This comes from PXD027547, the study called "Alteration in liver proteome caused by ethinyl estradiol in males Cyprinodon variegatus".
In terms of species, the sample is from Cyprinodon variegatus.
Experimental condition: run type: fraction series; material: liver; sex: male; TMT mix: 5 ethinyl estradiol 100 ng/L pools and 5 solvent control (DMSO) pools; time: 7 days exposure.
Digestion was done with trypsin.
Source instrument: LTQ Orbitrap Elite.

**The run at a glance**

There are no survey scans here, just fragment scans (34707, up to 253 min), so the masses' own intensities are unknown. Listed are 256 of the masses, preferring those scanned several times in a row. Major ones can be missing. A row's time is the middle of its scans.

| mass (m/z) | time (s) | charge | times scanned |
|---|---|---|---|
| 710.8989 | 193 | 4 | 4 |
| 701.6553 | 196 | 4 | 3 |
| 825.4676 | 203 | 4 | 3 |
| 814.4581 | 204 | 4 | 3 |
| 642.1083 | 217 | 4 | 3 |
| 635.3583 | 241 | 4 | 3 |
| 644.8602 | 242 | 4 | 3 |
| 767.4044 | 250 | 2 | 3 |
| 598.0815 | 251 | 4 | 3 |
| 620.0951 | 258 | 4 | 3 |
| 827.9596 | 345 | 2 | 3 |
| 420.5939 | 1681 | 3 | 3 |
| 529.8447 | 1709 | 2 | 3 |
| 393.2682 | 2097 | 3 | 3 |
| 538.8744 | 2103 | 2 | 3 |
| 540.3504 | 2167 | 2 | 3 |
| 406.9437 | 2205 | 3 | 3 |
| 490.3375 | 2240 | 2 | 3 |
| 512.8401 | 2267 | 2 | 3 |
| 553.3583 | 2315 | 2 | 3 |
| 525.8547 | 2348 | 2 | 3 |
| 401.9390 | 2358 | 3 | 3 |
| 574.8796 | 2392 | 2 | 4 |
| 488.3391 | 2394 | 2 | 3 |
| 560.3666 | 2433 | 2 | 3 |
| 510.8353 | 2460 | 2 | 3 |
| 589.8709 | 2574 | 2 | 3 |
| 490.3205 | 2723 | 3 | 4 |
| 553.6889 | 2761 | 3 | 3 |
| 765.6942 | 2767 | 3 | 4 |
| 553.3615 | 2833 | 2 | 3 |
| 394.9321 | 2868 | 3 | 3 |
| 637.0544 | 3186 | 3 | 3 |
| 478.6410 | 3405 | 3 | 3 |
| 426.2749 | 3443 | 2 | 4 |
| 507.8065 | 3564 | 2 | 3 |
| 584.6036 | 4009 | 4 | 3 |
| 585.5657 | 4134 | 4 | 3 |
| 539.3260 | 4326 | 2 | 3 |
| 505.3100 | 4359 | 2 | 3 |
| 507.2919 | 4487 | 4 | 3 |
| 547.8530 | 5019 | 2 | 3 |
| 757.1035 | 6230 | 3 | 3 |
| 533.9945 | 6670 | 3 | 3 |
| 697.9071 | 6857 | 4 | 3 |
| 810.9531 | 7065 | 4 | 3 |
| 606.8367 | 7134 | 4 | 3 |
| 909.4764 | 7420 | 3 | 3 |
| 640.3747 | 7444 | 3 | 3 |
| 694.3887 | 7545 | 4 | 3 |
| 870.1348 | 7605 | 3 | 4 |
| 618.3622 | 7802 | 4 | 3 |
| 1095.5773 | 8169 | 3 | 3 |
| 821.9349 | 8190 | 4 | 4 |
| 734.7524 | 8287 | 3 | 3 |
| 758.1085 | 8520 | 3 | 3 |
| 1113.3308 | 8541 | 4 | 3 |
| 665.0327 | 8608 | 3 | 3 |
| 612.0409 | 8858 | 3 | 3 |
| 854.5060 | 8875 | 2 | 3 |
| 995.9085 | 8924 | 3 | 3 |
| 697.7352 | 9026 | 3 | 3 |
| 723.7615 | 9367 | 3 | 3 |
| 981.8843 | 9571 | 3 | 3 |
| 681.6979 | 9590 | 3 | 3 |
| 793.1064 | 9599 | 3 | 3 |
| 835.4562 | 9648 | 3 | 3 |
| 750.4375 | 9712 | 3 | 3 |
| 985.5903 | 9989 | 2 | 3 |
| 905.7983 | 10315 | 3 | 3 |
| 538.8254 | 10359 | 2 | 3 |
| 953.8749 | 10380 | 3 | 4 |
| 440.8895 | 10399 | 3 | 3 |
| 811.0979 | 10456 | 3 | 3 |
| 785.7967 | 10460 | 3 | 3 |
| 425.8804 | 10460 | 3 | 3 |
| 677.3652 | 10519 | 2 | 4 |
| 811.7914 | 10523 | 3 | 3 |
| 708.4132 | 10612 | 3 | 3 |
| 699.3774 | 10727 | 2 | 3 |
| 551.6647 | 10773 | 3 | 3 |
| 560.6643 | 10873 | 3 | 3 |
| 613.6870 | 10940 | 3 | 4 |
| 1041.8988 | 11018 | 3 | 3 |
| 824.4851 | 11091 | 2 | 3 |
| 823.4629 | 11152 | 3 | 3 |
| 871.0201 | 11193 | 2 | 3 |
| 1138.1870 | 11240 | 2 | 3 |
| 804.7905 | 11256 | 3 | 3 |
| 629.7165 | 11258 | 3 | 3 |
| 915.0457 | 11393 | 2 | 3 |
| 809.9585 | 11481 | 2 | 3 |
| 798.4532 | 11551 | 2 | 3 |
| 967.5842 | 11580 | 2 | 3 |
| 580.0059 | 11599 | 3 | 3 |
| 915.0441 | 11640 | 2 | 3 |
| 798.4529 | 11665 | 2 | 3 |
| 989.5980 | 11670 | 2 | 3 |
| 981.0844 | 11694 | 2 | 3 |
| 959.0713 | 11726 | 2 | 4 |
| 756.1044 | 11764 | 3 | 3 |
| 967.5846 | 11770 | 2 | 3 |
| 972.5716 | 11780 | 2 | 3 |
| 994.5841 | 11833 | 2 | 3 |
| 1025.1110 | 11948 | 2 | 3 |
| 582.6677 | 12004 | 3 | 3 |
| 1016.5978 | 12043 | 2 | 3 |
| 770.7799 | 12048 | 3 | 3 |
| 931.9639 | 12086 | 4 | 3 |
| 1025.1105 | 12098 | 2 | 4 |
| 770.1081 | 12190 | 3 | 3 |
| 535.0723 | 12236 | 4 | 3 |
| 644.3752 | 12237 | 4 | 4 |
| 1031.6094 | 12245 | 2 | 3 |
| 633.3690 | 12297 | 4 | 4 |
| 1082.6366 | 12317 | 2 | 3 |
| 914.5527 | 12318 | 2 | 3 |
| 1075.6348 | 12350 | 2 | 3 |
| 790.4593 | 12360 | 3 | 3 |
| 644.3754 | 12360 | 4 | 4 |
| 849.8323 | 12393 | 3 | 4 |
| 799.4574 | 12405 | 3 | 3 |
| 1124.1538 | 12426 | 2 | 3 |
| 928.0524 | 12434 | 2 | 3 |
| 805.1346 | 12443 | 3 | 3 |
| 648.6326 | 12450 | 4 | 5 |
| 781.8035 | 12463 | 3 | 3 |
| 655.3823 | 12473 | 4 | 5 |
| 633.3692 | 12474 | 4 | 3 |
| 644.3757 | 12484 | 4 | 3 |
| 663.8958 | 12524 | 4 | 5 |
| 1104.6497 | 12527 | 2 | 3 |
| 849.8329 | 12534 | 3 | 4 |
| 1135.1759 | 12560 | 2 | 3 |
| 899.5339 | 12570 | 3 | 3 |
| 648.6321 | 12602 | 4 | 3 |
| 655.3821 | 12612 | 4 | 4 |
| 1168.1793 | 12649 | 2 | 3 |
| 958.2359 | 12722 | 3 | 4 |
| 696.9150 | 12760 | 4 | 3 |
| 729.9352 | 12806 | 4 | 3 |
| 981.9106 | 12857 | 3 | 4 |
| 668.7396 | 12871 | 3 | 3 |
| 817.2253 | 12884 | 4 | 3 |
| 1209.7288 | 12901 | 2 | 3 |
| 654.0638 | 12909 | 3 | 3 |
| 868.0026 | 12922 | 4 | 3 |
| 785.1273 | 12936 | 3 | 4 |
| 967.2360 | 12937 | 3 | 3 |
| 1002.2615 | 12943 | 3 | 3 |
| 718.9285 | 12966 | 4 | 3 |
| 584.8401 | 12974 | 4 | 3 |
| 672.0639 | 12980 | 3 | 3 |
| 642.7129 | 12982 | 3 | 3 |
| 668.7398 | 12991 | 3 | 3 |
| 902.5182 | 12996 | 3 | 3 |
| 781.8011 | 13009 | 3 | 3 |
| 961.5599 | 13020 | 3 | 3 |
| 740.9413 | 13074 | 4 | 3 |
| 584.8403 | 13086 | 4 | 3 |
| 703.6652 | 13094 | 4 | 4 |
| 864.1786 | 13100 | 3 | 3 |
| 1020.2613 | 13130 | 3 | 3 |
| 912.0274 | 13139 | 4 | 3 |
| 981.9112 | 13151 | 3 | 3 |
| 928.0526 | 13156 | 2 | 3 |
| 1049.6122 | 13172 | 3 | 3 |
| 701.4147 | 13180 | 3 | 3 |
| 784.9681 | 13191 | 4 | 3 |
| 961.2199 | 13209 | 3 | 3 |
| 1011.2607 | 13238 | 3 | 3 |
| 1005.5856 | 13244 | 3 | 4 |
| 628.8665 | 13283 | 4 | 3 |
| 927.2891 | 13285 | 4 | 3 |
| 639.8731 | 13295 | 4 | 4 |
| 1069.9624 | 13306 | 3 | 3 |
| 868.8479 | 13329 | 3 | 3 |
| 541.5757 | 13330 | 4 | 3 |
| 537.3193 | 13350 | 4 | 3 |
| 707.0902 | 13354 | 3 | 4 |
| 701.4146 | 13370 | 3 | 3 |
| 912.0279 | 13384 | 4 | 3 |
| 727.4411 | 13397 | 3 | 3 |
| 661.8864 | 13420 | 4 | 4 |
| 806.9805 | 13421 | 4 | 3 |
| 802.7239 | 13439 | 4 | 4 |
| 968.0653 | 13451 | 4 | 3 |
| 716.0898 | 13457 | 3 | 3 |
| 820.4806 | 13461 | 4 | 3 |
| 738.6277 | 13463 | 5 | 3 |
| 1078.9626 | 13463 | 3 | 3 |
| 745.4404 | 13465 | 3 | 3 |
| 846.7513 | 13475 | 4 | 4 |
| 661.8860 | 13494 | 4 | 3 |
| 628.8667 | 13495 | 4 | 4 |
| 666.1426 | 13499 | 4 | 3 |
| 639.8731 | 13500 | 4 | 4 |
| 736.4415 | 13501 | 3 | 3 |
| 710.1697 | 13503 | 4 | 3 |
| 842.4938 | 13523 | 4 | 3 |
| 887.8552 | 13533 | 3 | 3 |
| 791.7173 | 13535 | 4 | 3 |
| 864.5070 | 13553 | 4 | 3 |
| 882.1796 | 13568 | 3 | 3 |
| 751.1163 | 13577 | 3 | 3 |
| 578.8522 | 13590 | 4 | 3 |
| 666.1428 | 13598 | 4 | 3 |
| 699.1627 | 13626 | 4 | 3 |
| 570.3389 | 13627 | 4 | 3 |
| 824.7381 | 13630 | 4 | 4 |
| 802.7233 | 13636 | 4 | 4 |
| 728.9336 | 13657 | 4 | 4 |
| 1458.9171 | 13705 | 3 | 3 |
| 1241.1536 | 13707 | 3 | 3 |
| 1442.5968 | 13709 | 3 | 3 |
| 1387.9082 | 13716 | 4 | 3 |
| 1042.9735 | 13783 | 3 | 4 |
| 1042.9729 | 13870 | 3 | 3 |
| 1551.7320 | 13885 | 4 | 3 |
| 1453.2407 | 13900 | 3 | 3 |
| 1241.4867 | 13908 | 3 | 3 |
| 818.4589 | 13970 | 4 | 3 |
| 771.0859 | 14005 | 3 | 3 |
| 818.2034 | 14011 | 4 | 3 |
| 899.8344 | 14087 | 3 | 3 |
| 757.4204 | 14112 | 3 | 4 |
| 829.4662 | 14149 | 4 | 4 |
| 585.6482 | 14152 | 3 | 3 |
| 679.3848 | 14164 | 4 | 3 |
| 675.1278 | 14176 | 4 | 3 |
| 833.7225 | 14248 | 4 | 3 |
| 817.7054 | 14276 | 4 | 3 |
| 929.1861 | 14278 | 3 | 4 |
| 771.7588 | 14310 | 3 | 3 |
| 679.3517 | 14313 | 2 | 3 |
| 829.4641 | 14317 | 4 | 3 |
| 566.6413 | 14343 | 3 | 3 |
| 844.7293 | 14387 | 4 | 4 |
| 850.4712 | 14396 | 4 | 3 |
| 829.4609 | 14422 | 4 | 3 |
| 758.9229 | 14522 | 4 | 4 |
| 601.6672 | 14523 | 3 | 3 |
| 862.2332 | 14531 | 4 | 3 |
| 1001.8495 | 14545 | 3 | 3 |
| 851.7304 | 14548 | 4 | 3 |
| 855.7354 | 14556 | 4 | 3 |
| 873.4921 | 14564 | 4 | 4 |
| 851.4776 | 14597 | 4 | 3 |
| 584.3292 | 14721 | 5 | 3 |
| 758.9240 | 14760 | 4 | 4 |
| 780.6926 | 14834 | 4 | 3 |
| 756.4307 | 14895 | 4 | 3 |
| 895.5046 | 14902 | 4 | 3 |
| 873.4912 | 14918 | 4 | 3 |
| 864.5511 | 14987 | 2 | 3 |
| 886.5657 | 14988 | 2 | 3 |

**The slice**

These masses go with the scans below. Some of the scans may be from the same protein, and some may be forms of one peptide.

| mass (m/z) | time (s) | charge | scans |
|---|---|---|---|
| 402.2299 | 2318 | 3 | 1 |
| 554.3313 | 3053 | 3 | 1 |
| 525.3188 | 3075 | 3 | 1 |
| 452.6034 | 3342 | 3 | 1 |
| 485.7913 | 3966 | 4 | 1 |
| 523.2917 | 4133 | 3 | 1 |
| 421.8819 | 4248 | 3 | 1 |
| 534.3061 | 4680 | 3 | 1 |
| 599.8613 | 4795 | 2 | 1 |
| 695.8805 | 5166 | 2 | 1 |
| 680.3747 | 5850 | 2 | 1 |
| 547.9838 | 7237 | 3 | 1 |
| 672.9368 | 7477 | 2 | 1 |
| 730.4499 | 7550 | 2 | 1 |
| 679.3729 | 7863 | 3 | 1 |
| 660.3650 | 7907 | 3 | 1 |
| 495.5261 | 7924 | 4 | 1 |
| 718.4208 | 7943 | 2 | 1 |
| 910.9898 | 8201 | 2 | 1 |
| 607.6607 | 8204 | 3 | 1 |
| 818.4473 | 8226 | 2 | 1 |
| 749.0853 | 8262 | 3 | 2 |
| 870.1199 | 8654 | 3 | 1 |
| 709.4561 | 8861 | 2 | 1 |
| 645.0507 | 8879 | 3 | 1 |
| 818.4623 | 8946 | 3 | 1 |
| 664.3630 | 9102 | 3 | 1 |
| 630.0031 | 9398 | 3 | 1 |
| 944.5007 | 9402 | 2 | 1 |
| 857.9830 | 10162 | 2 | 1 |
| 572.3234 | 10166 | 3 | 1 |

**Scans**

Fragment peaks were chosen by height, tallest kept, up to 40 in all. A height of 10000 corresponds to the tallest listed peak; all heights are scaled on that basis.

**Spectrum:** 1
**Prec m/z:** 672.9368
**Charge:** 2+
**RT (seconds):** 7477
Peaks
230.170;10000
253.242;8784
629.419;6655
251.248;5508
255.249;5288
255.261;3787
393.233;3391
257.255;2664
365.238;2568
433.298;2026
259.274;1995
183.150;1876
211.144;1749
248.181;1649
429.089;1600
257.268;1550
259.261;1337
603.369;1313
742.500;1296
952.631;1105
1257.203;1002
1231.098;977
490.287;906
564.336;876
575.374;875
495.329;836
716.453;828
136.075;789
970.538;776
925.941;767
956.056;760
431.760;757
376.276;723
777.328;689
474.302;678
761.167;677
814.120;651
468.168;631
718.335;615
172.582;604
ID: [TMT6plex]-YPLIPVGK[TMT6plex]
Certainty: 0.99
Fragment annotation: 136.075 = imm(Y) | 230.170 = cleaved tag | 365.238 = a1+ | 376.276 = y1+ | 393.233 = b1+ | 433.298 = y2+ | 490.287 = b2+ | 575.374 = a3+ | 603.369 = b3+ | 629.419 = y4+ | 716.453 = b4+ | 742.500 = y5+ | 952.631 = y7+

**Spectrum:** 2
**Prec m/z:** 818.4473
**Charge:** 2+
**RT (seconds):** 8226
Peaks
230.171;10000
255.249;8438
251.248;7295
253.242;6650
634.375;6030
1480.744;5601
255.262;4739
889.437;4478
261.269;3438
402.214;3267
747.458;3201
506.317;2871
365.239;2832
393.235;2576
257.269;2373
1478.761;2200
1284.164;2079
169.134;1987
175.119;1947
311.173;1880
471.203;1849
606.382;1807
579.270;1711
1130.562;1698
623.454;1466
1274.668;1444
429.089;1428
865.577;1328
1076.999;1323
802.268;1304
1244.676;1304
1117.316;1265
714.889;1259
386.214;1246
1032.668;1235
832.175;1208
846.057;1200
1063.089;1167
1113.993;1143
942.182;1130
ID: [TMT6plex]-YLQIPVNC[Carbamidomethyl]PFR
Certainty: 0.99
Fragment annotation: 175.119 = y1+ | 230.171 = cleaved tag | 311.173 = internal-PVN | 365.239 = a1+ | 393.235 = b1+ | 402.214 = y3-NH3+ | 471.203 = internal-PVNC[Carbamidomethyl] | 506.317 = b2+ | 579.270 = y4+ | 606.382 = a3+ | 634.375 = b3+ | 747.458 = b4+ | 889.437 = y7+ | 1130.562 = y9+

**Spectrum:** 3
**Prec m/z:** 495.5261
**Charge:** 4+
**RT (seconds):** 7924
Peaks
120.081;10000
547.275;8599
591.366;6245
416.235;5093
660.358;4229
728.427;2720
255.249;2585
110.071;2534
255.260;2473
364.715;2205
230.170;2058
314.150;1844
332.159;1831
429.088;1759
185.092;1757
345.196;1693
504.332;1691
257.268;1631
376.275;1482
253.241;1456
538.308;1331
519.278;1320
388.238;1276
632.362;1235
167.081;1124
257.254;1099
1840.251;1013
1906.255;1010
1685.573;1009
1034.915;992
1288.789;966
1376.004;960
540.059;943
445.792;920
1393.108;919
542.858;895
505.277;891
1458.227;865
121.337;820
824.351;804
ID: [TMT6plex]-DAMLFPSFIHSQK[TMT6plex]
Certainty: 0.99
Fragment annotation: 110.071 = imm(H) | 120.081 = imm(F) | 167.081 = internal-PS-H2O | 185.092 = internal-PS | 230.170 = cleaved tag | 314.150 = internal-FPS-H2O | 332.159 = internal-FPS | 345.196 = b1+ | 364.715 = y4++ | 376.275 = y1+ | 388.238 = a2+ | 416.235 = b2+ | 504.332 = y2+ | 519.278 = a3+ | 538.308 = y7++ | 547.275 = b3+ | 591.366 = y3+ | 632.362 = a4+ | 660.358 = b4+ | 728.427 = y4+

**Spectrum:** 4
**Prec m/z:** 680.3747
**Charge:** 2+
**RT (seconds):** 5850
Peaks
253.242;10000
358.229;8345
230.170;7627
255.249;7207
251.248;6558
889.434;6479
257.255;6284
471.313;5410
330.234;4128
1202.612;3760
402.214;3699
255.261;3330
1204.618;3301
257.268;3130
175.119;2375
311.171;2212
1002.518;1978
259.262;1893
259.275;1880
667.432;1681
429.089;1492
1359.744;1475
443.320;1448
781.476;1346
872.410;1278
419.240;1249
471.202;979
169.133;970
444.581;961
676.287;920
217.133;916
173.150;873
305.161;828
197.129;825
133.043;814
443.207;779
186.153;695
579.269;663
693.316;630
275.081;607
Against scan 2, this peptide measures about 276.15 Da lighter. Recurring here: scan 2's y1+, y4+ and y7+. Moved by the same mass: that scan's b3+ to 358.229 (b1+ here), b4+ to 471.313 (b2+ here).
ID: [TMT6plex]-QIPVNC[Carbamidomethyl]PFR
Certainty: 0.99
Fragment annotation: 133.043 = imm(C(cam)) | 175.119 = y1+ | 230.170 = cleaved tag | 305.161 = y2-NH3+ | 311.171 = internal-PVN | 330.234 = a1+ | 358.229 = b1+ | 402.214 = y3-NH3+ | 419.240 = y3+ | 443.320 = a2+ | 471.202 = internal-PVNC[Carbamidomethyl] | 471.313 = b2+ | 579.269 = y4+ | 667.432 = b4+ | 676.287 = y5-NH3+ | 693.316 = y5+ | 781.476 = b5+ | 872.410 = y7-NH3+ | 889.434 = y7+ | 1002.518 = y8+ | 1359.744 = parent+

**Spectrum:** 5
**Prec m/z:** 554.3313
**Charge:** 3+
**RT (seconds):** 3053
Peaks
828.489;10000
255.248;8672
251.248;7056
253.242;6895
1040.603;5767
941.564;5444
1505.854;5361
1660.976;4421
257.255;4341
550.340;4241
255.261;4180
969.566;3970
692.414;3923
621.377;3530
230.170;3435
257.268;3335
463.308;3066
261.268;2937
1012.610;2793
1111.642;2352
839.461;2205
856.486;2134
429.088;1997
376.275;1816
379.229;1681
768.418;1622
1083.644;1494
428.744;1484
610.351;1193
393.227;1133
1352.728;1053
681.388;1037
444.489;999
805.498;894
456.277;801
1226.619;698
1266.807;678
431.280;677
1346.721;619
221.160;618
ID: [TMT6plex]-SRPGASAIAASSK[TMT6plex]
Certainty: 0.99
Fragment annotation: 230.170 = cleaved tag | 376.275 = y1+ | 393.227 = b6++ | 428.744 = b7++ | 456.277 = b2-NH3+ | 463.308 = y2+ | 550.340 = y3+ | 610.351 = b4-NH3+ | 621.377 = y4+ | 681.388 = b5-NH3+ | 692.414 = y5+ | 768.418 = b6-NH3+ | 805.498 = y6+ | 828.489 = a7+ | 839.461 = b7-NH3+ | 856.486 = b7+ | 969.566 = b8+ | 1012.610 = a9+ | 1040.603 = b9+ | 1083.644 = a10+ | 1111.642 = b10+ | 1660.976 = parent+

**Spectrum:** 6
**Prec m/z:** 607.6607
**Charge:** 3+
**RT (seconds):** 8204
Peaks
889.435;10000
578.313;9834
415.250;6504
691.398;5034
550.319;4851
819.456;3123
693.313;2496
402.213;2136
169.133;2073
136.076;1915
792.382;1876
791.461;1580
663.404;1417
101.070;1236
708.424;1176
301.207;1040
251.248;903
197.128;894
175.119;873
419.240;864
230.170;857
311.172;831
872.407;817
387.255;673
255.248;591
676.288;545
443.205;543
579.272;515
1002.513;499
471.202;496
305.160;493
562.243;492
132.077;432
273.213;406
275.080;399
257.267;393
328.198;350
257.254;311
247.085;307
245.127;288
Compared with scan 2, the neutral mass is about 185.08 Da heavier. Recurring here: scan 2's y1+, y4+ and y7+. Moved by the same mass: that scan's b1+ to 578.313 (b3+ here), b2+ to 691.398 (b4+ here), b3+ to 819.456 (b5+ here).
ID: [TMT6plex]-ANYLQIPVNC[Carbamidomethyl]PFR
Certainty: 0.99
Fragment annotation: 101.070 = imm(Q) | 136.076 = imm(Y) | 169.133 = internal-PV-CO | 175.119 = y1+ | 197.128 = internal-PV | 230.170 = cleaved tag | 245.127 = internal-PF | 247.085 = internal-NC[Carbamidomethyl]-CO | 273.213 = a1+ | 275.080 = internal-NC[Carbamidomethyl] | 301.207 = b1+ | 305.160 = y2-NH3+ | 311.172 = internal-PVN | 387.255 = a2+ | 402.213 = y3-NH3+ | 415.250 = b2+ | 419.240 = y3+ | 471.202 = internal-PVNC[Carbamidomethyl] | 550.319 = a3+ | 562.243 = y4-NH3+ | 578.313 = b3+ | 579.272 = y4+ | 663.404 = a4+ | 676.288 = y5-NH3+ | 691.398 = b4+ | 693.313 = y5+ | 791.461 = a5+ | 792.382 = y6+ | 819.456 = b5+ | 872.407 = y7-NH3+ | 889.435 = y7+ | 1002.513 = y8+

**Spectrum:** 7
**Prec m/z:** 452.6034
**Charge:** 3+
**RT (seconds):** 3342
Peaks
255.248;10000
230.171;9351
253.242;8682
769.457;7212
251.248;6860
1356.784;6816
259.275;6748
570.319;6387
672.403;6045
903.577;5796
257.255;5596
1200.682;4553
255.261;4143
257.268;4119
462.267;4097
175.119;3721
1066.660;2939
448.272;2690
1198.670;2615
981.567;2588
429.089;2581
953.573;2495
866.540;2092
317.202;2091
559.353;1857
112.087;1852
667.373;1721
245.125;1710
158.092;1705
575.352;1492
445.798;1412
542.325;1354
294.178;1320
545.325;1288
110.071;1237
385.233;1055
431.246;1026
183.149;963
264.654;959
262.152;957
ID: [TMT6plex]-SNRPPISISR
Certainty: 0.99
Fragment annotation: 112.087 = imm(R-NH3) | 158.092 = y1-NH3+ | 175.119 = y1+ | 230.171 = cleaved tag | 245.125 = y2-NH3+ | 262.152 = y2+ | 294.178 = b3++ | 317.202 = b1+ | 385.233 = y7++ | 431.246 = b2+ | 462.267 = y4+ | 559.353 = a3+ | 570.319 = b3-NH3+ | 575.352 = y5+ | 667.373 = b4-NH3+ | 672.403 = y6+ | 769.457 = y7+ | 953.573 = a7+ | 981.567 = b7+

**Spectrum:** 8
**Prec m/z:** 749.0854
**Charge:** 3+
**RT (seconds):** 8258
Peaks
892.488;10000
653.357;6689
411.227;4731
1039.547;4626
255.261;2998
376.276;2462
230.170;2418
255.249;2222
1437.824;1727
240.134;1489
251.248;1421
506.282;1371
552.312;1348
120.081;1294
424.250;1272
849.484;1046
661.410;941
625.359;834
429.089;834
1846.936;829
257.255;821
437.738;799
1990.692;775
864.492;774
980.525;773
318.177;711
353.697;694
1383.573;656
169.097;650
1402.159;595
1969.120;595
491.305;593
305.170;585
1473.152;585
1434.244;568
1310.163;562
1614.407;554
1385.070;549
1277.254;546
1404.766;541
ID: [TMT6plex]-GHQTPAAFLIMTSGLDK[TMT6plex]
Certainty: 0.99
Fragment annotation: 120.081 = imm(F) | 169.097 = internal-PA | 230.170 = cleaved tag | 240.134 = internal-PAA | 318.177 = b4-H2O++ | 376.276 = y1+ | 411.227 = b6++ | 424.250 = b2+ | 437.738 = b7-H2O++ | 491.305 = y2+ | 552.312 = b3+ | 625.359 = a4+ | 653.357 = b4+ | 661.410 = y4+ | 849.484 = y6+ | 864.492 = a7+ | 892.488 = b7+ | 980.525 = y7+ | 1039.547 = b8+

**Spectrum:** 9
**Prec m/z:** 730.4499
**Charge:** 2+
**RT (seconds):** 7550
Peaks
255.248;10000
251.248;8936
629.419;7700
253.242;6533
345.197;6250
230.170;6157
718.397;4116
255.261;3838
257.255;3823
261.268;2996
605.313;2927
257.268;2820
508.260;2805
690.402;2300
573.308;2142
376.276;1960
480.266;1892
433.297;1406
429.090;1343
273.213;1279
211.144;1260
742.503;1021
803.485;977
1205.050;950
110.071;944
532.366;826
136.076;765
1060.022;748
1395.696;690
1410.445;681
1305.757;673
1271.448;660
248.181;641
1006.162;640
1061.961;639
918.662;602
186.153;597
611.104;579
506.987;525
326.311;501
Against scan 1, the neutral mass is about 115.03 Da heavier. Recurring here: that scan's y1+, y2+, y4+ and y5+. Shifted by that mass: scan 1's b1+ to 508.260 (b2+ here), b2+ to 605.313 (b3+ here), b3+ to 718.397 (b4+ here).
ID: [TMT6plex]-DYPLIPVGK[TMT6plex]
Certainty: 0.99
Fragment annotation: 136.076 = imm(Y) | 230.170 = cleaved tag | 345.197 = b1+ | 376.276 = y1+ | 433.297 = y2+ | 480.266 = a2+ | 508.260 = b2+ | 532.366 = y3+ | 605.313 = b3+ | 629.419 = y4+ | 690.402 = a4+ | 718.397 = b4+ | 742.503 = y5+

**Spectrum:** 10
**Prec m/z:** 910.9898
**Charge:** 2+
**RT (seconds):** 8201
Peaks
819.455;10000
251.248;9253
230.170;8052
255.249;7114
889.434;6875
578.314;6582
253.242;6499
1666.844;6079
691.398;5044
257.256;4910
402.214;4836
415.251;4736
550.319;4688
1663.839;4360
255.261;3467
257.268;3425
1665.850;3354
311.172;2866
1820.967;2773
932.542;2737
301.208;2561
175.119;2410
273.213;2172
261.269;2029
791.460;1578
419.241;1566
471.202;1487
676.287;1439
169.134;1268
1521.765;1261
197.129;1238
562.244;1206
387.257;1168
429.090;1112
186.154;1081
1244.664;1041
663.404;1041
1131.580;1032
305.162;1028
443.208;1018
The same neutral mass as scan 6, at another charge and at about the same time. Recurring here: scan 6's b1+, b2+, b3+, b4+, b5+, y1+, y3+ and y7+.
ID: [TMT6plex]-ANYLQIPVNC[Carbamidomethyl]PFR
Certainty: 0.99
Fragment annotation: 169.134 = internal-PV-CO | 175.119 = y1+ | 197.129 = internal-PV | 230.170 = cleaved tag | 273.213 = a1+ | 301.208 = b1+ | 305.162 = y2-NH3+ | 311.172 = internal-PVN | 387.257 = a2+ | 402.214 = y3-NH3+ | 415.251 = b2+ | 419.241 = y3+ | 471.202 = internal-PVNC[Carbamidomethyl] | 550.319 = a3+ | 562.244 = y4-NH3+ | 578.314 = b3+ | 663.404 = a4+ | 676.287 = y5-NH3+ | 691.398 = b4+ | 791.460 = a5+ | 819.455 = b5+ | 889.434 = y7+ | 932.542 = b6+ | 1820.967 = parent+

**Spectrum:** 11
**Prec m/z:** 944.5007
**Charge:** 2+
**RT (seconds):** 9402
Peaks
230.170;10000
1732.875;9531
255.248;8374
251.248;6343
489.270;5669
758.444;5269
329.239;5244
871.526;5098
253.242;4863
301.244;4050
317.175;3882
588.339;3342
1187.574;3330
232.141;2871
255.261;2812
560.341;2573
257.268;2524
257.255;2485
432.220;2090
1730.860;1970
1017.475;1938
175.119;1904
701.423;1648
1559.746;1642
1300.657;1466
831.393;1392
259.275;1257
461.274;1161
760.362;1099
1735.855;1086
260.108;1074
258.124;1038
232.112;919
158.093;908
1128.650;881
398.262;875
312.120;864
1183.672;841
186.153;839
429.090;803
ID: [TMT6plex]-VC[Carbamidomethyl]VLGLWAAQEAEGR
Certainty: 0.99
Fragment annotation: 158.093 = y1-NH3+ | 175.119 = y1+ | 230.170 = cleaved tag | 232.112 = internal-C[Carbamidomethyl]V-CO | 232.141 = y2+ | 258.124 = internal-WA | 260.108 = internal-C[Carbamidomethyl]V | 301.244 = a1+ | 329.239 = b1+ | 432.220 = y4+ | 461.274 = a2+ | 489.270 = b2+ | 560.341 = a3+ | 588.339 = b3+ | 701.423 = b4+ | 758.444 = b5+ | 760.362 = y7+ | 831.393 = y8+ | 871.526 = b6+ | 1017.475 = y9+ | 1128.650 = b8+ | 1187.574 = y11+ | 1300.657 = y12+ | 1559.746 = y14+

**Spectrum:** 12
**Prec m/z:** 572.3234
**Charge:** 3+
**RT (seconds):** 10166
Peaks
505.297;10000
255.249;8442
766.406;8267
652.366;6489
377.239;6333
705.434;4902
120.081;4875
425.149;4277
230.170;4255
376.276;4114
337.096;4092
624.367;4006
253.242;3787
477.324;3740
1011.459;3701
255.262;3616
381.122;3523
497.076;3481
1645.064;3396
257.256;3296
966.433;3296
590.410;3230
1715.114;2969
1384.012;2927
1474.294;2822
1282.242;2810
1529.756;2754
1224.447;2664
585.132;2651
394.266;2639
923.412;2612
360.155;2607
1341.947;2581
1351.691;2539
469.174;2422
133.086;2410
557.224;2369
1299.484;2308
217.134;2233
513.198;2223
ID: [TMT6plex]-FQFNPFDLTK[TMT6plex]
Certainty: 0.99
Fragment annotation: 120.081 = imm(F) | 230.170 = cleaved tag | 360.155 = internal-PFD | 376.276 = y1+ | 377.239 = b1+ | 477.324 = y2+ | 505.297 = b2+ | 590.410 = y3+ | 624.367 = a3+ | 652.366 = b3+ | 705.434 = y4+ | 766.406 = b4+

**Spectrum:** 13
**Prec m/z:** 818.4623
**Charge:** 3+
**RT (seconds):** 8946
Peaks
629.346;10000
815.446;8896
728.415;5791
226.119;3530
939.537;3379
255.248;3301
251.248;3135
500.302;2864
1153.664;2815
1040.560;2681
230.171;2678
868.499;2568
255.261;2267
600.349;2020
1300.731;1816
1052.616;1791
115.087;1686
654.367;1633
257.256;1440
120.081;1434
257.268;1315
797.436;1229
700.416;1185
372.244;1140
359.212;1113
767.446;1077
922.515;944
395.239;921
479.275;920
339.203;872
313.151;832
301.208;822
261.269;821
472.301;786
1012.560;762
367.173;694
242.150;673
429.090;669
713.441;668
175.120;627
ID: [TMT6plex]-AAQEVSPQLFTIATLTGHAIR
Certainty: 0.99
Fragment annotation: 120.081 = imm(F) | 175.120 = y1+ | 226.119 = internal-PQ | 230.171 = cleaved tag | 242.150 = internal-QL | 301.208 = b1+ | 313.151 = internal-SPQ | 339.203 = internal-PQL | 367.173 = internal-TGHA | 372.244 = b2+ | 479.275 = y4-NH3+ | 500.302 = b3+ | 629.346 = b4+ | 654.367 = y6+ | 700.416 = a5+ | 728.415 = b5+ | 767.446 = y7+ | 797.436 = b6-H2O+ | 815.446 = b6+ | 868.499 = y8+ | 922.515 = y9-NH3+ | 939.537 = y9+ | 1012.560 = a8+ | 1040.560 = b8+ | 1052.616 = y10+

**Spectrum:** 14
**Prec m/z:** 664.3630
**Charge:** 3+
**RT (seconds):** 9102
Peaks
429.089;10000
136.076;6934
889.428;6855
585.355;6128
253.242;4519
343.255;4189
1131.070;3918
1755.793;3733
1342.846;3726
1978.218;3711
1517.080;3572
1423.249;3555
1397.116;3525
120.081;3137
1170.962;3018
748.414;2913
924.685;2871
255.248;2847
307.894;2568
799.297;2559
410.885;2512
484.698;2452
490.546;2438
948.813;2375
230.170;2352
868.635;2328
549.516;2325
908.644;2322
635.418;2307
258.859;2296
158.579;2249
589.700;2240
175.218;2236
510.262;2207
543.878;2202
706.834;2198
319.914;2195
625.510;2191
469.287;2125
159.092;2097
Against scan 10, the neutral mass is about 170.10 Da heavier. The peaks in common include that scan's y7+. Moved by the same mass: scan 10's b2+ to 585.355 (b4+ here), b3+ to 748.414 (b5+ here).
ID: [TMT6plex]-LGANYLQIPVNC[Carbamidomethyl]PFR
Certainty: 0.90
Fragment annotation: 120.081 = imm(F) | 136.076 = imm(Y) | 230.170 = cleaved tag | 343.255 = b1+ | 585.355 = b4+ | 748.414 = b5+ | 889.428 = y7+

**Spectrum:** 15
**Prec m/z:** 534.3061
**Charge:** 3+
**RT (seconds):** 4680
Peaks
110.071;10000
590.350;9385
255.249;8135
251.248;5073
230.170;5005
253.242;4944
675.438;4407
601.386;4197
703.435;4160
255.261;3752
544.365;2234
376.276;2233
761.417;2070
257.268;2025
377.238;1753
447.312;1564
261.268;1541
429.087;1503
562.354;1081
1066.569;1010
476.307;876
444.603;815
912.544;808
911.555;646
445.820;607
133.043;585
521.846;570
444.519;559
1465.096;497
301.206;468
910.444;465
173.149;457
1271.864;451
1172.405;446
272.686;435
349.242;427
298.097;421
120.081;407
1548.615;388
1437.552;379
ID: [TMT6plex]-FVGGIHC[Carbamidomethyl]GPAK[TMT6plex]
Certainty: 0.99
Fragment annotation: 110.071 = imm(H) | 120.081 = imm(F) | 133.043 = imm(C(cam)) | 230.170 = cleaved tag | 272.686 = y3++ | 298.097 = internal-HC[Carbamidomethyl] | 349.242 = a1+ | 376.276 = y1+ | 377.238 = b1+ | 447.312 = y2+ | 476.307 = b2+ | 544.365 = y3+ | 562.354 = a4+ | 590.350 = b4+ | 601.386 = y4+ | 675.438 = a5+ | 703.435 = b5+ | 761.417 = y5+

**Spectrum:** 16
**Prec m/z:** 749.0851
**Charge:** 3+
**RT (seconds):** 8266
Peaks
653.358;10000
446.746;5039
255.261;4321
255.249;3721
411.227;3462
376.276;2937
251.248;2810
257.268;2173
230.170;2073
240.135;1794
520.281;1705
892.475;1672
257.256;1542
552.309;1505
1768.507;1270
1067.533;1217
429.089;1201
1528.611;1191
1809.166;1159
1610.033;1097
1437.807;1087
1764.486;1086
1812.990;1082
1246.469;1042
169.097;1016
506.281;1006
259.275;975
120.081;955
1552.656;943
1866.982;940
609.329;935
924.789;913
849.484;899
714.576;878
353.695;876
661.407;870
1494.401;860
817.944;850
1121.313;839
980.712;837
The same precursor as scan 8 and at about the same time. Shared peaks include that scan's b3+, b4+, b6++, y1+, y4+ and y6+.
ID: [TMT6plex]-GHQTPAAFLIMTSGLDK[TMT6plex]
Certainty: 0.99
Fragment annotation: 120.081 = imm(F) | 169.097 = internal-PA | 230.170 = cleaved tag | 240.135 = internal-PAA | 376.276 = y1+ | 411.227 = b6++ | 446.746 = b7++ | 520.281 = b8++ | 552.309 = b3+ | 653.358 = b4+ | 661.407 = y4+ | 849.484 = y6+

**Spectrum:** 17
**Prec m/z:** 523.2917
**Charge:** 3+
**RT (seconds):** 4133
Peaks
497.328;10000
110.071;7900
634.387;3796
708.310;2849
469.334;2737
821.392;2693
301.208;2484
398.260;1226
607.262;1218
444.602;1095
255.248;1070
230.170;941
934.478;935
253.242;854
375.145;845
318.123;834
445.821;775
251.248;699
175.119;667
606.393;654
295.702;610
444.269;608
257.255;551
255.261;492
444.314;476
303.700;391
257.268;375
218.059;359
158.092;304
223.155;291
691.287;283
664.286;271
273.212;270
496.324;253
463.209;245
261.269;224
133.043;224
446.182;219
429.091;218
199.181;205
ID: [TMT6plex]-APVHIITGSAGC[Carbamidomethyl]R
Certainty: 0.99
Fragment annotation: 110.071 = imm(H) | 133.043 = imm(C(cam)) | 158.092 = y1-NH3+ | 175.119 = y1+ | 218.059 = internal-GC[Carbamidomethyl] | 230.170 = cleaved tag | 273.212 = a1+ | 301.208 = b1+ | 318.123 = y2-NH3+ | 375.145 = y3-NH3+ | 398.260 = b2+ | 446.182 = y4-NH3+ | 463.209 = y4+ | 469.334 = a3+ | 497.328 = b3+ | 606.393 = a4+ | 607.262 = y6+ | 634.387 = b4+ | 691.287 = y7-NH3+ | 708.310 = y7+ | 821.392 = y8+ | 934.478 = y9+

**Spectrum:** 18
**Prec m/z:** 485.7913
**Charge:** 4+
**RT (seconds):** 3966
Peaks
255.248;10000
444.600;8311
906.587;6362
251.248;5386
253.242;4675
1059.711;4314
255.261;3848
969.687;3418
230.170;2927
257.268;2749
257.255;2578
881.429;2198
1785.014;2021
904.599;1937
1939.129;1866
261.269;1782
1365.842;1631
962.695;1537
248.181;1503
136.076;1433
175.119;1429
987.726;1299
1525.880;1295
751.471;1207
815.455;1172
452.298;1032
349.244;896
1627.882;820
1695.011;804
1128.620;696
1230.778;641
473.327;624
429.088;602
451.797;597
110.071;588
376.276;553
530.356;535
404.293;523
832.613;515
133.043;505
ID: none found

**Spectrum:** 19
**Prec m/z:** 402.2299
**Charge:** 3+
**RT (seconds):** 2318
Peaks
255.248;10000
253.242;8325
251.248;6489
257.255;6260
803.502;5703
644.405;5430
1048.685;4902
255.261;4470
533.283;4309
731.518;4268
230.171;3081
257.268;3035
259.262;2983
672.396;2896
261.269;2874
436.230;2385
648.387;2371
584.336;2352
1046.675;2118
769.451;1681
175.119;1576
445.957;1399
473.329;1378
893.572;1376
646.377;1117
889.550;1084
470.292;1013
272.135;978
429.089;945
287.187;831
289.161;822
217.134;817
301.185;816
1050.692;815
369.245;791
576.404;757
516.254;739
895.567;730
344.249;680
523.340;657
ID: [TMT6plex]-RTNAPFNR
Certainty: 0.99
Fragment annotation: 175.119 = y1+ | 230.171 = cleaved tag | 272.135 = y2-NH3+ | 289.161 = y2+ | 301.185 = b3++ | 436.230 = y3+ | 470.292 = b2-NH3+ | 516.254 = y4-NH3+ | 533.283 = y4+ | 584.336 = b3-NH3+ | 644.405 = a4+ | 672.396 = b4+ | 769.451 = b5+

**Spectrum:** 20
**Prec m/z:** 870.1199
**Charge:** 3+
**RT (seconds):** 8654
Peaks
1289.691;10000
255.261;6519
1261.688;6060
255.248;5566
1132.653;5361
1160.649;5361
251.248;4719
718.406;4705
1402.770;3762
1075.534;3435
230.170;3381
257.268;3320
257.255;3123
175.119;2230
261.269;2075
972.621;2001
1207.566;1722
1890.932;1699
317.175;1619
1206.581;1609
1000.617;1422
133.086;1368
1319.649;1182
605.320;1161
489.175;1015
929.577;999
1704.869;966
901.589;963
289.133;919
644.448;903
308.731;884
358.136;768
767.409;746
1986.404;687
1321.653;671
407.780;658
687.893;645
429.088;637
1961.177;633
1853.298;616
ID: [TMT6plex]-GK[TMT6plex]PTSAC[Carbamidomethyl]ELMGNADIWLMR
Certainty: 0.99
Fragment annotation: 175.119 = y1+ | 230.170 = cleaved tag | 289.133 = y2-NH3+ | 358.136 = internal-GNAD | 605.320 = y4+ | 644.448 = b2+ | 718.406 = y5+ | 767.409 = b10++ | 901.589 = a5+ | 929.577 = b5+ | 972.621 = a6+ | 1000.617 = b6+ | 1075.534 = y9+ | 1132.653 = a7+ | 1160.649 = b7+ | 1206.581 = y10+ | 1261.688 = a8+ | 1289.691 = b8+ | 1319.649 = y11+ | 1402.770 = b9+ | 1704.869 = b12+ | 1890.932 = b14+

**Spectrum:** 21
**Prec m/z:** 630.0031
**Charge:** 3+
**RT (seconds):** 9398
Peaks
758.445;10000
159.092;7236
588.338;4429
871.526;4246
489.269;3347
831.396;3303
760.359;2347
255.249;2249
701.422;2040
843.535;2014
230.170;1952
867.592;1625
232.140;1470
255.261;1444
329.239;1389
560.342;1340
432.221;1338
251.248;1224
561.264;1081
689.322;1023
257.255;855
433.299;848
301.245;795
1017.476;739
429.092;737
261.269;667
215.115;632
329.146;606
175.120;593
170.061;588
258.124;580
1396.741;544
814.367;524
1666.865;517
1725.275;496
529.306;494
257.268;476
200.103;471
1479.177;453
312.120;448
Same neutral mass as scan 11, in a different charge state and at about the same time. Recurring here: scan 11's b5+, b6+, y1+, y2+, y4+, y7+, y8+ and y9+.
ID: [TMT6plex]-VC[Carbamidomethyl]VLGLWAAQEAEGR
Certainty: 0.99
Fragment annotation: 159.092 = imm(W) | 175.120 = y1+ | 200.103 = internal-AQ | 215.115 = y2-NH3+ | 230.170 = cleaved tag | 232.140 = y2+ | 258.124 = internal-WA | 301.245 = a1+ | 329.146 = internal-AQE | 329.239 = b1+ | 432.221 = y4+ | 489.269 = b2+ | 560.342 = a3+ | 561.264 = y5+ | 588.338 = b3+ | 689.322 = y6+ | 701.422 = b4+ | 758.445 = b5+ | 760.359 = y7+ | 814.367 = y8-NH3+ | 831.396 = y8+ | 843.535 = a6+ | 871.526 = b6+ | 1017.476 = y9+

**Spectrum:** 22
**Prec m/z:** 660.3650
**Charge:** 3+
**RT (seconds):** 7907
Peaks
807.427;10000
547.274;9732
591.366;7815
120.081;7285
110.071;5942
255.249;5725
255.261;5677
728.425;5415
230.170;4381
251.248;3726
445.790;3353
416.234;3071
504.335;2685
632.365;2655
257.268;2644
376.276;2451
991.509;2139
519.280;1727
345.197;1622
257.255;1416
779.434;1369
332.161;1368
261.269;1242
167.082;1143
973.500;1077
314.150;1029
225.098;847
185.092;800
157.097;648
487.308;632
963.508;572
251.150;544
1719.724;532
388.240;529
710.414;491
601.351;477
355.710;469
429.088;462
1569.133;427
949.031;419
The same neutral mass as scan 3, at another charge and at about the same time. The peaks in common include scan 3's b1+, b2+, b3+, y1+, y2+, y3+ and y4+.
ID: [TMT6plex]-DAMLFPSFIHSQK[TMT6plex]
Certainty: 0.99
Fragment annotation: 110.071 = imm(H) | 120.081 = imm(F) | 157.097 = internal-PS-CO | 167.082 = internal-PS-H2O | 185.092 = internal-PS | 225.098 = internal-HS | 230.170 = cleaved tag | 251.150 = internal-IH | 314.150 = internal-FPS-H2O | 332.161 = internal-FPS | 345.197 = b1+ | 355.710 = y4-H2O++ | 376.276 = y1+ | 388.240 = a2+ | 416.234 = b2+ | 487.308 = y2-NH3+ | 504.335 = y2+ | 519.280 = a3+ | 547.274 = b3+ | 591.366 = y3+ | 710.414 = y4-H2O+ | 728.425 = y4+ | 779.434 = a5+ | 807.427 = b5+ | 973.500 = b7-H2O+ | 991.509 = b7+

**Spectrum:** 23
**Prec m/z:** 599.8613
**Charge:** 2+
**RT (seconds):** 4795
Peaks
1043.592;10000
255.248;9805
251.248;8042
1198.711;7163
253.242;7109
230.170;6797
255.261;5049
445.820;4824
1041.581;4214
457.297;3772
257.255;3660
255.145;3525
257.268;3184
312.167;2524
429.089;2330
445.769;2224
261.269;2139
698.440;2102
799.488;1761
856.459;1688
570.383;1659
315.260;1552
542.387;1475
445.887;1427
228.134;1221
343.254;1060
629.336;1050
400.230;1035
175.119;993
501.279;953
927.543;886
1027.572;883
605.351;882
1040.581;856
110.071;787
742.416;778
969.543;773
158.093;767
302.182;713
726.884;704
ID: [TMT6plex]-LNIQTAGPR
Certainty: 0.99
Fragment annotation: 158.093 = y1-NH3+ | 175.119 = y1+ | 230.170 = cleaved tag | 255.145 = y2-NH3+ | 312.167 = y3-NH3+ | 315.260 = a1+ | 343.254 = b1+ | 400.230 = y4+ | 457.297 = b2+ | 501.279 = y5+ | 542.387 = a3+ | 570.383 = b3+ | 629.336 = y6+ | 698.440 = b4+ | 742.416 = y7+ | 799.488 = b5+ | 856.459 = y8+ | 927.543 = b7+ | 1198.711 = parent+

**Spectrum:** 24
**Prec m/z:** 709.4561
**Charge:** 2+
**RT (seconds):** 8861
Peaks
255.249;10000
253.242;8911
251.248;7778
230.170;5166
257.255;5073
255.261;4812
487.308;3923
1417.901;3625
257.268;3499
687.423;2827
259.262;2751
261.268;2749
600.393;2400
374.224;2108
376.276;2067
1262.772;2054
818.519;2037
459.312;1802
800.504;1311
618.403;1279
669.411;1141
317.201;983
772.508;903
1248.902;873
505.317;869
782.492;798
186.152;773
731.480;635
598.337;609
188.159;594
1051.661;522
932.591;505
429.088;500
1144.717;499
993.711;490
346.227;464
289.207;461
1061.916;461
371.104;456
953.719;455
ID: [TMT6plex]-SGLISLLEK[TMT6plex]
Certainty: 0.99
Fragment annotation: 230.170 = cleaved tag | 289.207 = a1+ | 317.201 = b1+ | 346.227 = a2+ | 374.224 = b2+ | 376.276 = y1+ | 459.312 = a3+ | 487.308 = b3+ | 505.317 = y2+ | 600.393 = b4+ | 618.403 = y3+ | 669.411 = b5-H2O+ | 687.423 = b5+ | 731.480 = y4+ | 772.508 = a6+ | 782.492 = b6-H2O+ | 800.504 = b6+ | 818.519 = y5+ | 1417.901 = parent+

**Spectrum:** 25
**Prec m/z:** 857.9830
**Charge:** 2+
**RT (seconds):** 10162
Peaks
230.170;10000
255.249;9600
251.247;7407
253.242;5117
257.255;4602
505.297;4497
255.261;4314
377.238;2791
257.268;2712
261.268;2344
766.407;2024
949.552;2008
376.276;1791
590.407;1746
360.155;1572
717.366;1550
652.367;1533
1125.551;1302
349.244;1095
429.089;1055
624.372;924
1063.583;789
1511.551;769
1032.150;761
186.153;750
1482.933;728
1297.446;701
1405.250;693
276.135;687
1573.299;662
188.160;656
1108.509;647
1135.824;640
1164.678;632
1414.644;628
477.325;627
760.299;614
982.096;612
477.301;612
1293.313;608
Same neutral mass as scan 12, at another charge and at about the same time. Shared peaks include that scan's b1+, b2+, b3+, b4+, y1+, y2+ and y3+.
ID: [TMT6plex]-FQFNPFDLTK[TMT6plex]
Certainty: 0.99
Fragment annotation: 230.170 = cleaved tag | 349.244 = a1+ | 360.155 = internal-PFD | 376.276 = y1+ | 377.238 = b1+ | 477.301 = a2+ | 477.325 = y2+ | 505.297 = b2+ | 590.407 = y3+ | 624.372 = a3+ | 652.367 = b3+ | 766.407 = b4+ | 949.552 = y6+ | 1063.583 = y7+ | 1125.551 = b7+

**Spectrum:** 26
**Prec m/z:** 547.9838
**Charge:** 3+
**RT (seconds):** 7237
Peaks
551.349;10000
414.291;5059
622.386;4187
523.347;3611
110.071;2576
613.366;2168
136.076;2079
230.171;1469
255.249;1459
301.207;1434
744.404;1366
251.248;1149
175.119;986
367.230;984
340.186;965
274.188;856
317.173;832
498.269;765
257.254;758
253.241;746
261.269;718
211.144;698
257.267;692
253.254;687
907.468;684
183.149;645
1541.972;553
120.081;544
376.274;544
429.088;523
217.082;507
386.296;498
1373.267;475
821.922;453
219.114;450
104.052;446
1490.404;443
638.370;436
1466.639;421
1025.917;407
ID: [TMT6plex]-ALHALYMPLEVR
Certainty: 0.99
Fragment annotation: 104.052 = imm(M) | 110.071 = imm(H) | 136.076 = imm(Y) | 175.119 = y1+ | 183.149 = internal-PL-CO | 211.144 = internal-PL | 230.171 = cleaved tag | 274.188 = y2+ | 301.207 = b1+ | 340.186 = internal-PLE | 386.296 = a2+ | 414.291 = b2+ | 551.349 = b3+ | 613.366 = y5+ | 622.386 = b4+ | 744.404 = y6+ | 907.468 = y7+

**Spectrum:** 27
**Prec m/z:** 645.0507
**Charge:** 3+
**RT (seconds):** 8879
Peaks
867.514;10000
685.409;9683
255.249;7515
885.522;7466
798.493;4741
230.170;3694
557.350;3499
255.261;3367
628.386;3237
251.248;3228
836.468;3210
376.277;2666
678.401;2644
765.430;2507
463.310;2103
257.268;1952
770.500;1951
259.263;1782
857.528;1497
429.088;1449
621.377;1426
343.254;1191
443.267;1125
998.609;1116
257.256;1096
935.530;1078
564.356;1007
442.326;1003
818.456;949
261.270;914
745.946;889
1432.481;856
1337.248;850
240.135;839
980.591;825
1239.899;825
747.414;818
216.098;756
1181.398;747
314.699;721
ID: [TMT6plex]-LVDAGLSLVASGGTSK[TMT6plex]
Certainty: 0.99
Fragment annotation: 216.098 = internal-ASG | 230.170 = cleaved tag | 343.254 = b1+ | 376.277 = y1+ | 442.326 = b2+ | 463.310 = y2+ | 557.350 = b3+ | 564.356 = y3+ | 621.377 = y4+ | 628.386 = b4+ | 678.401 = y5+ | 685.409 = b5+ | 747.414 = y6-H2O+ | 765.430 = y6+ | 770.500 = a6+ | 798.493 = b6+ | 818.456 = y7-H2O+ | 836.468 = y7+ | 857.528 = a7+ | 867.514 = b7-H2O+ | 885.522 = b7+ | 935.530 = y8+ | 980.591 = b8-H2O+ | 998.609 = b8+

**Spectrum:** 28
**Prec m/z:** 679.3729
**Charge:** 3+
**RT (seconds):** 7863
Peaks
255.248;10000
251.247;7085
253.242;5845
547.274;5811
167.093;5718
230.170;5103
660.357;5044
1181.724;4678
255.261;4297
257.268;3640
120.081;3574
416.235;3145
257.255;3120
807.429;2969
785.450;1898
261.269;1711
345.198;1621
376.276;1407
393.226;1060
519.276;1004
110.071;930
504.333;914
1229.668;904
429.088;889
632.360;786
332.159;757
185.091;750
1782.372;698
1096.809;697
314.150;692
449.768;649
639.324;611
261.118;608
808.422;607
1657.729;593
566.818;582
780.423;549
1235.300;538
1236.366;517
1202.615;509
Compared with scan 3, this peptide measures about 57.02 Da heavier. The peaks in common include that scan's b1+, b2+, b3+, b4+, y1+ and y2+. Moved by the same mass, divided by the ion's charge: scan 3's y4+ to 785.450, y4++ to 393.226, y7++ to 566.818.
ID: [TMT6plex]-DAMLFPSFIH[Carbamidomethyl]SQK[TMT6plex]
Certainty: 0.75
Fragment annotation: 110.071 = imm(H) | 120.081 = imm(F) | 230.170 = cleaved tag | 314.150 = internal-FPS-H2O | 332.159 = internal-FPS | 345.198 = b1+ | 376.276 = y1+ | 393.226 = y4++ | 416.235 = b2+ | 449.768 = y5++ | 504.333 = y2+ | 519.276 = a3+ | 547.274 = b3+ | 566.818 = y7++ | 632.360 = a4+ | 639.324 = internal-PSFIH[Carbamidomethyl] | 660.357 = b4+ | 785.450 = y4+ | 807.429 = b5+ | 1229.668 = y8+

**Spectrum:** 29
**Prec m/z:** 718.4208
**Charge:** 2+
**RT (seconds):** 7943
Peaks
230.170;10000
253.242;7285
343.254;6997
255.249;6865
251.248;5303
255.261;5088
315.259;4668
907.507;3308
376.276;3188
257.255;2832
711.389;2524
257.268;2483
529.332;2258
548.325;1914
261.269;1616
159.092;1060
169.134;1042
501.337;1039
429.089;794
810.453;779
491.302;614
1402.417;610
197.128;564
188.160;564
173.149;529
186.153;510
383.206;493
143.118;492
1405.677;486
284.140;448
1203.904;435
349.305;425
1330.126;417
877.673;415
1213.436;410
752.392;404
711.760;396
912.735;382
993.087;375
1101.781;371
ID: [TMT6plex]-LWPVYGDK[TMT6plex]
Certainty: 0.99
Fragment annotation: 159.092 = imm(W) | 230.170 = cleaved tag | 315.259 = a1+ | 343.254 = b1+ | 376.276 = y1+ | 383.206 = internal-WPV | 491.302 = y2+ | 501.337 = a2+ | 529.332 = b2+ | 548.325 = y3+ | 711.389 = y4+ | 810.453 = y5+ | 907.507 = y6+

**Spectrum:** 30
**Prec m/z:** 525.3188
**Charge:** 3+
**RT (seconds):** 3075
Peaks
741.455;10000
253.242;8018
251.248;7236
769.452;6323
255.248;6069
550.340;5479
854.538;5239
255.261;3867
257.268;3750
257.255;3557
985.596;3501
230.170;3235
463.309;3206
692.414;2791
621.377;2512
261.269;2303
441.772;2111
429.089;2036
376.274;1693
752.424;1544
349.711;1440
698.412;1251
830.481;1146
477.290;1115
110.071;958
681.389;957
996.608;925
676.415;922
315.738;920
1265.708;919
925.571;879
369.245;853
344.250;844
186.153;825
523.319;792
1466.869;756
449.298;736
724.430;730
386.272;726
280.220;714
Compared with scan 5, this peptide measures about 87.04 Da lighter. Shared peaks include that scan's y1+, y2+, y3+, y4+ and y5+. Shifted by that mass, divided by the ion's charge: that scan's b6++ to 349.711 (b5++ here), b7+ to 769.452 (b6+ here).
ID: [TMT6plex]-RPGASAIAASSK[TMT6plex]
Certainty: 0.99
Fragment annotation: 230.170 = cleaved tag | 349.711 = b5++ | 376.274 = y1+ | 386.272 = b1+ | 441.772 = b7++ | 463.309 = y2+ | 477.290 = b8++ | 523.319 = b3-NH3+ | 550.340 = y3+ | 621.377 = y4+ | 681.389 = b5-NH3+ | 692.414 = y5+ | 698.412 = b5+ | 741.455 = a6+ | 752.424 = b6-NH3+ | 769.452 = b6+

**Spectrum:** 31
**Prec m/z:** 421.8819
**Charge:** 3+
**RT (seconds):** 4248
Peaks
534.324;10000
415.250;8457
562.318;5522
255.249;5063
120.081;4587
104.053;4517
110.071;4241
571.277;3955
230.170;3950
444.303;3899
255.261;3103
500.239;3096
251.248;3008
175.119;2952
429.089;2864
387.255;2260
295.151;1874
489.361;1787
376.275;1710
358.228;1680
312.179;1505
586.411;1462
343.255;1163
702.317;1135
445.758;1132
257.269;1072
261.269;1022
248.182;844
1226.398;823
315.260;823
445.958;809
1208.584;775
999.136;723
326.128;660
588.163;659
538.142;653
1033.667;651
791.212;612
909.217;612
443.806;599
ID: [TMT6plex]-AGGFMAGMHR
Certainty: 0.99
Fragment annotation: 104.053 = imm(M) | 110.071 = imm(H) | 120.081 = imm(F) | 175.119 = y1+ | 230.170 = cleaved tag | 295.151 = y2-NH3+ | 312.179 = y2+ | 326.128 = internal-GMH | 358.228 = b2+ | 387.255 = a3+ | 415.250 = b3+ | 500.239 = y4+ | 534.324 = a4+ | 562.318 = b4+ | 571.277 = y5+ | 702.317 = y6+

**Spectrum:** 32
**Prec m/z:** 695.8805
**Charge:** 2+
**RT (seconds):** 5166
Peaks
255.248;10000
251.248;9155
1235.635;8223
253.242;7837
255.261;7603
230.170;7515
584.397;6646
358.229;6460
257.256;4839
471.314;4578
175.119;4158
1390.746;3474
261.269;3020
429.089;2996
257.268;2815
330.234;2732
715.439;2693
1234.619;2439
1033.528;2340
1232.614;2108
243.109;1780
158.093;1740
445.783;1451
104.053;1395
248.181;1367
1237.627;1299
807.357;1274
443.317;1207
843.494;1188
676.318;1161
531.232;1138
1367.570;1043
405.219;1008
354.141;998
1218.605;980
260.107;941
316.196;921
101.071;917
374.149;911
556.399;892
ID: [TMT6plex]-QILMQNQMR
Certainty: 0.99
Fragment annotation: 101.071 = imm(Q) | 104.053 = imm(M) | 158.093 = y1-NH3+ | 175.119 = y1+ | 230.170 = cleaved tag | 330.234 = a1+ | 358.229 = b1+ | 374.149 = internal-MQN | 443.317 = a2+ | 471.314 = b2+ | 531.232 = y4-NH3+ | 556.399 = a3+ | 584.397 = b3+ | 676.318 = y5+ | 715.439 = b4+ | 807.357 = y6+ | 843.494 = b5+ | 1033.528 = y8+ | 1390.746 = parent+

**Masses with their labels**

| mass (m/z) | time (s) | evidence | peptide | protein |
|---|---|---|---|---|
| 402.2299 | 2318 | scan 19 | [TMT6plex]-RTNAPFNR | Ribosomal protein L18 (A0A3Q2CMU1) |
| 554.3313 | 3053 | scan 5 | [TMT6plex]-SRPGASAIAASSK[TMT6plex] | Catalase (A0A3Q2EEA2) |
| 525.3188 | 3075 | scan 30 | [TMT6plex]-RPGASAIAASSK[TMT6plex] | Catalase (A0A3Q2EEA2) |
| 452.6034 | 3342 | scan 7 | [TMT6plex]-SNRPPISISR | Ribosomal protein L18 (A0A3Q2CMU1) |
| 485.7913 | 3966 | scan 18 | not assigned | - |
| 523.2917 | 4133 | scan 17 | [TMT6plex]-APVHIITGSAGC[Carbamidomethyl]R | Purple acid phosphatase (A0A3Q2DAN3) |
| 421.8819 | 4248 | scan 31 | [TMT6plex]-AGGFMAGMHR | Zgc:152830 (A0A3Q2CDE8) |
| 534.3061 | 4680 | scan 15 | [TMT6plex]-FVGGIHC[Carbamidomethyl]GPAK[TMT6plex] | UDP-glucuronosyltransferase (A0A3Q2D3K9) |
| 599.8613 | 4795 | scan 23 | [TMT6plex]-LNIQTAGPR | Catalase (A0A3Q2EEA2) |
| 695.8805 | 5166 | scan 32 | [TMT6plex]-QILMQNQMR | Plasminogen receptor, C-terminal lysine transmembrane protein (A0A3Q2CWQ9) |
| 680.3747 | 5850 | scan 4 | [TMT6plex]-QIPVNC[Carbamidomethyl]PFR | Catalase (A0A3Q2EEA2) |
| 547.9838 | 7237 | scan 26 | [TMT6plex]-ALHALYMPLEVR | Zgc:152830 (A0A3Q2CDE8) |
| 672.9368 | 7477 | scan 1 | [TMT6plex]-YPLIPVGK[TMT6plex] | Catalase (A0A3Q2EEA2) |
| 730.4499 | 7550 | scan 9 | [TMT6plex]-DYPLIPVGK[TMT6plex] | Catalase (A0A3Q2EEA2) |
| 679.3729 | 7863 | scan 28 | [TMT6plex]-DAMLFPSFIH[Carbamidomethyl]SQK[TMT6plex] (uncertain) | Catalase (A0A3Q2EEA2), if the peptide is right |
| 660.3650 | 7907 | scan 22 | [TMT6plex]-DAMLFPSFIHSQK[TMT6plex] | Catalase (A0A3Q2EEA2) |
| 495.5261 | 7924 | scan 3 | [TMT6plex]-DAMLFPSFIHSQK[TMT6plex] | Catalase (A0A3Q2EEA2) |
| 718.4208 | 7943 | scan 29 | [TMT6plex]-LWPVYGDK[TMT6plex] | Purple acid phosphatase (A0A3Q2DAN3) |
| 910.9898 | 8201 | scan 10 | [TMT6plex]-ANYLQIPVNC[Carbamidomethyl]PFR | Catalase (A0A3Q2EEA2) |
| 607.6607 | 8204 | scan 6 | [TMT6plex]-ANYLQIPVNC[Carbamidomethyl]PFR | Catalase (A0A3Q2EEA2) |
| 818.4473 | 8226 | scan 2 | [TMT6plex]-YLQIPVNC[Carbamidomethyl]PFR | Catalase (A0A3Q2EEA2) |
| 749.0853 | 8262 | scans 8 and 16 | [TMT6plex]-GHQTPAAFLIMTSGLDK[TMT6plex] | Zgc:152830 (A0A3Q2CDE8) |
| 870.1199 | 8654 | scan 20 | [TMT6plex]-GK[TMT6plex]PTSAC[Carbamidomethyl]ELMGNADIWLMR | UDP-glucuronosyltransferase (A0A3Q2D3K9) |
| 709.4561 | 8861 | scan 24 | [TMT6plex]-SGLISLLEK[TMT6plex] | Plasminogen receptor, C-terminal lysine transmembrane protein (A0A3Q2CWQ9) |
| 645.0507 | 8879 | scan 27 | [TMT6plex]-LVDAGLSLVASGGTSK[TMT6plex] | Bifunctional purine biosynthesis protein ATIC (A0A3Q2CR96) |
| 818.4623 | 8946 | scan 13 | [TMT6plex]-AAQEVSPQLFTIATLTGHAIR | Zgc:152830 (A0A3Q2CDE8) |
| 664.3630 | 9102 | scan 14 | [TMT6plex]-LGANYLQIPVNC[Carbamidomethyl]PFR | Catalase (A0A3Q2EEA2) |
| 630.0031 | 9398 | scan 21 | [TMT6plex]-VC[Carbamidomethyl]VLGLWAAQEAEGR | Zgc:152830 (A0A3Q2CDE8) |
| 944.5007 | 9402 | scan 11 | [TMT6plex]-VC[Carbamidomethyl]VLGLWAAQEAEGR | Zgc:152830 (A0A3Q2CDE8) |
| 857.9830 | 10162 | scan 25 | [TMT6plex]-FQFNPFDLTK[TMT6plex] | Catalase (A0A3Q2EEA2) |
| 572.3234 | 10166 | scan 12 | [TMT6plex]-FQFNPFDLTK[TMT6plex] | Catalase (A0A3Q2EEA2) |

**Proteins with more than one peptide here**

- Scans 1, 2, 3, 4, 5, 6, 9, 10, 12, 14, 22, 23, 25 and 30: 11 peptides of Catalase (A0A3Q2EEA2). These scans cover residues 39-47, 157-169, 292-301, 307-315, 366-380 and 514-526 of its 527 residues. Scan 28 may belong here too.
- Scans 7 and 19: 2 peptides of Ribosomal protein L18 (A0A3Q2CMU1). These scans cover residues 39-46 and 57-66 of its 189 residues.
- Scans 8, 11, 13, 16, 21, 26 and 31: 5 peptides of Zgc:152830 (A0A3Q2CDE8). These scans cover residues 128-139, 150-164, 277-286, 365-385 and 456-472 of its 517 residues.
- Scans 15 and 20: 2 peptides of UDP-glucuronosyltransferase (A0A3Q2D3K9). These scans cover residues 240-258 and 275-285 of its 528 residues.
- Scans 17 and 29: 2 peptides of Purple acid phosphatase (A0A3Q2DAN3). These scans cover residues 365-372 and 387-399 of its 466 residues.
- Scans 24 and 32: 2 peptides of Plasminogen receptor, C-terminal lysine transmembrane protein (A0A3Q2CWQ9). These scans cover residues 31-39 and 141-149 of its 149 residues.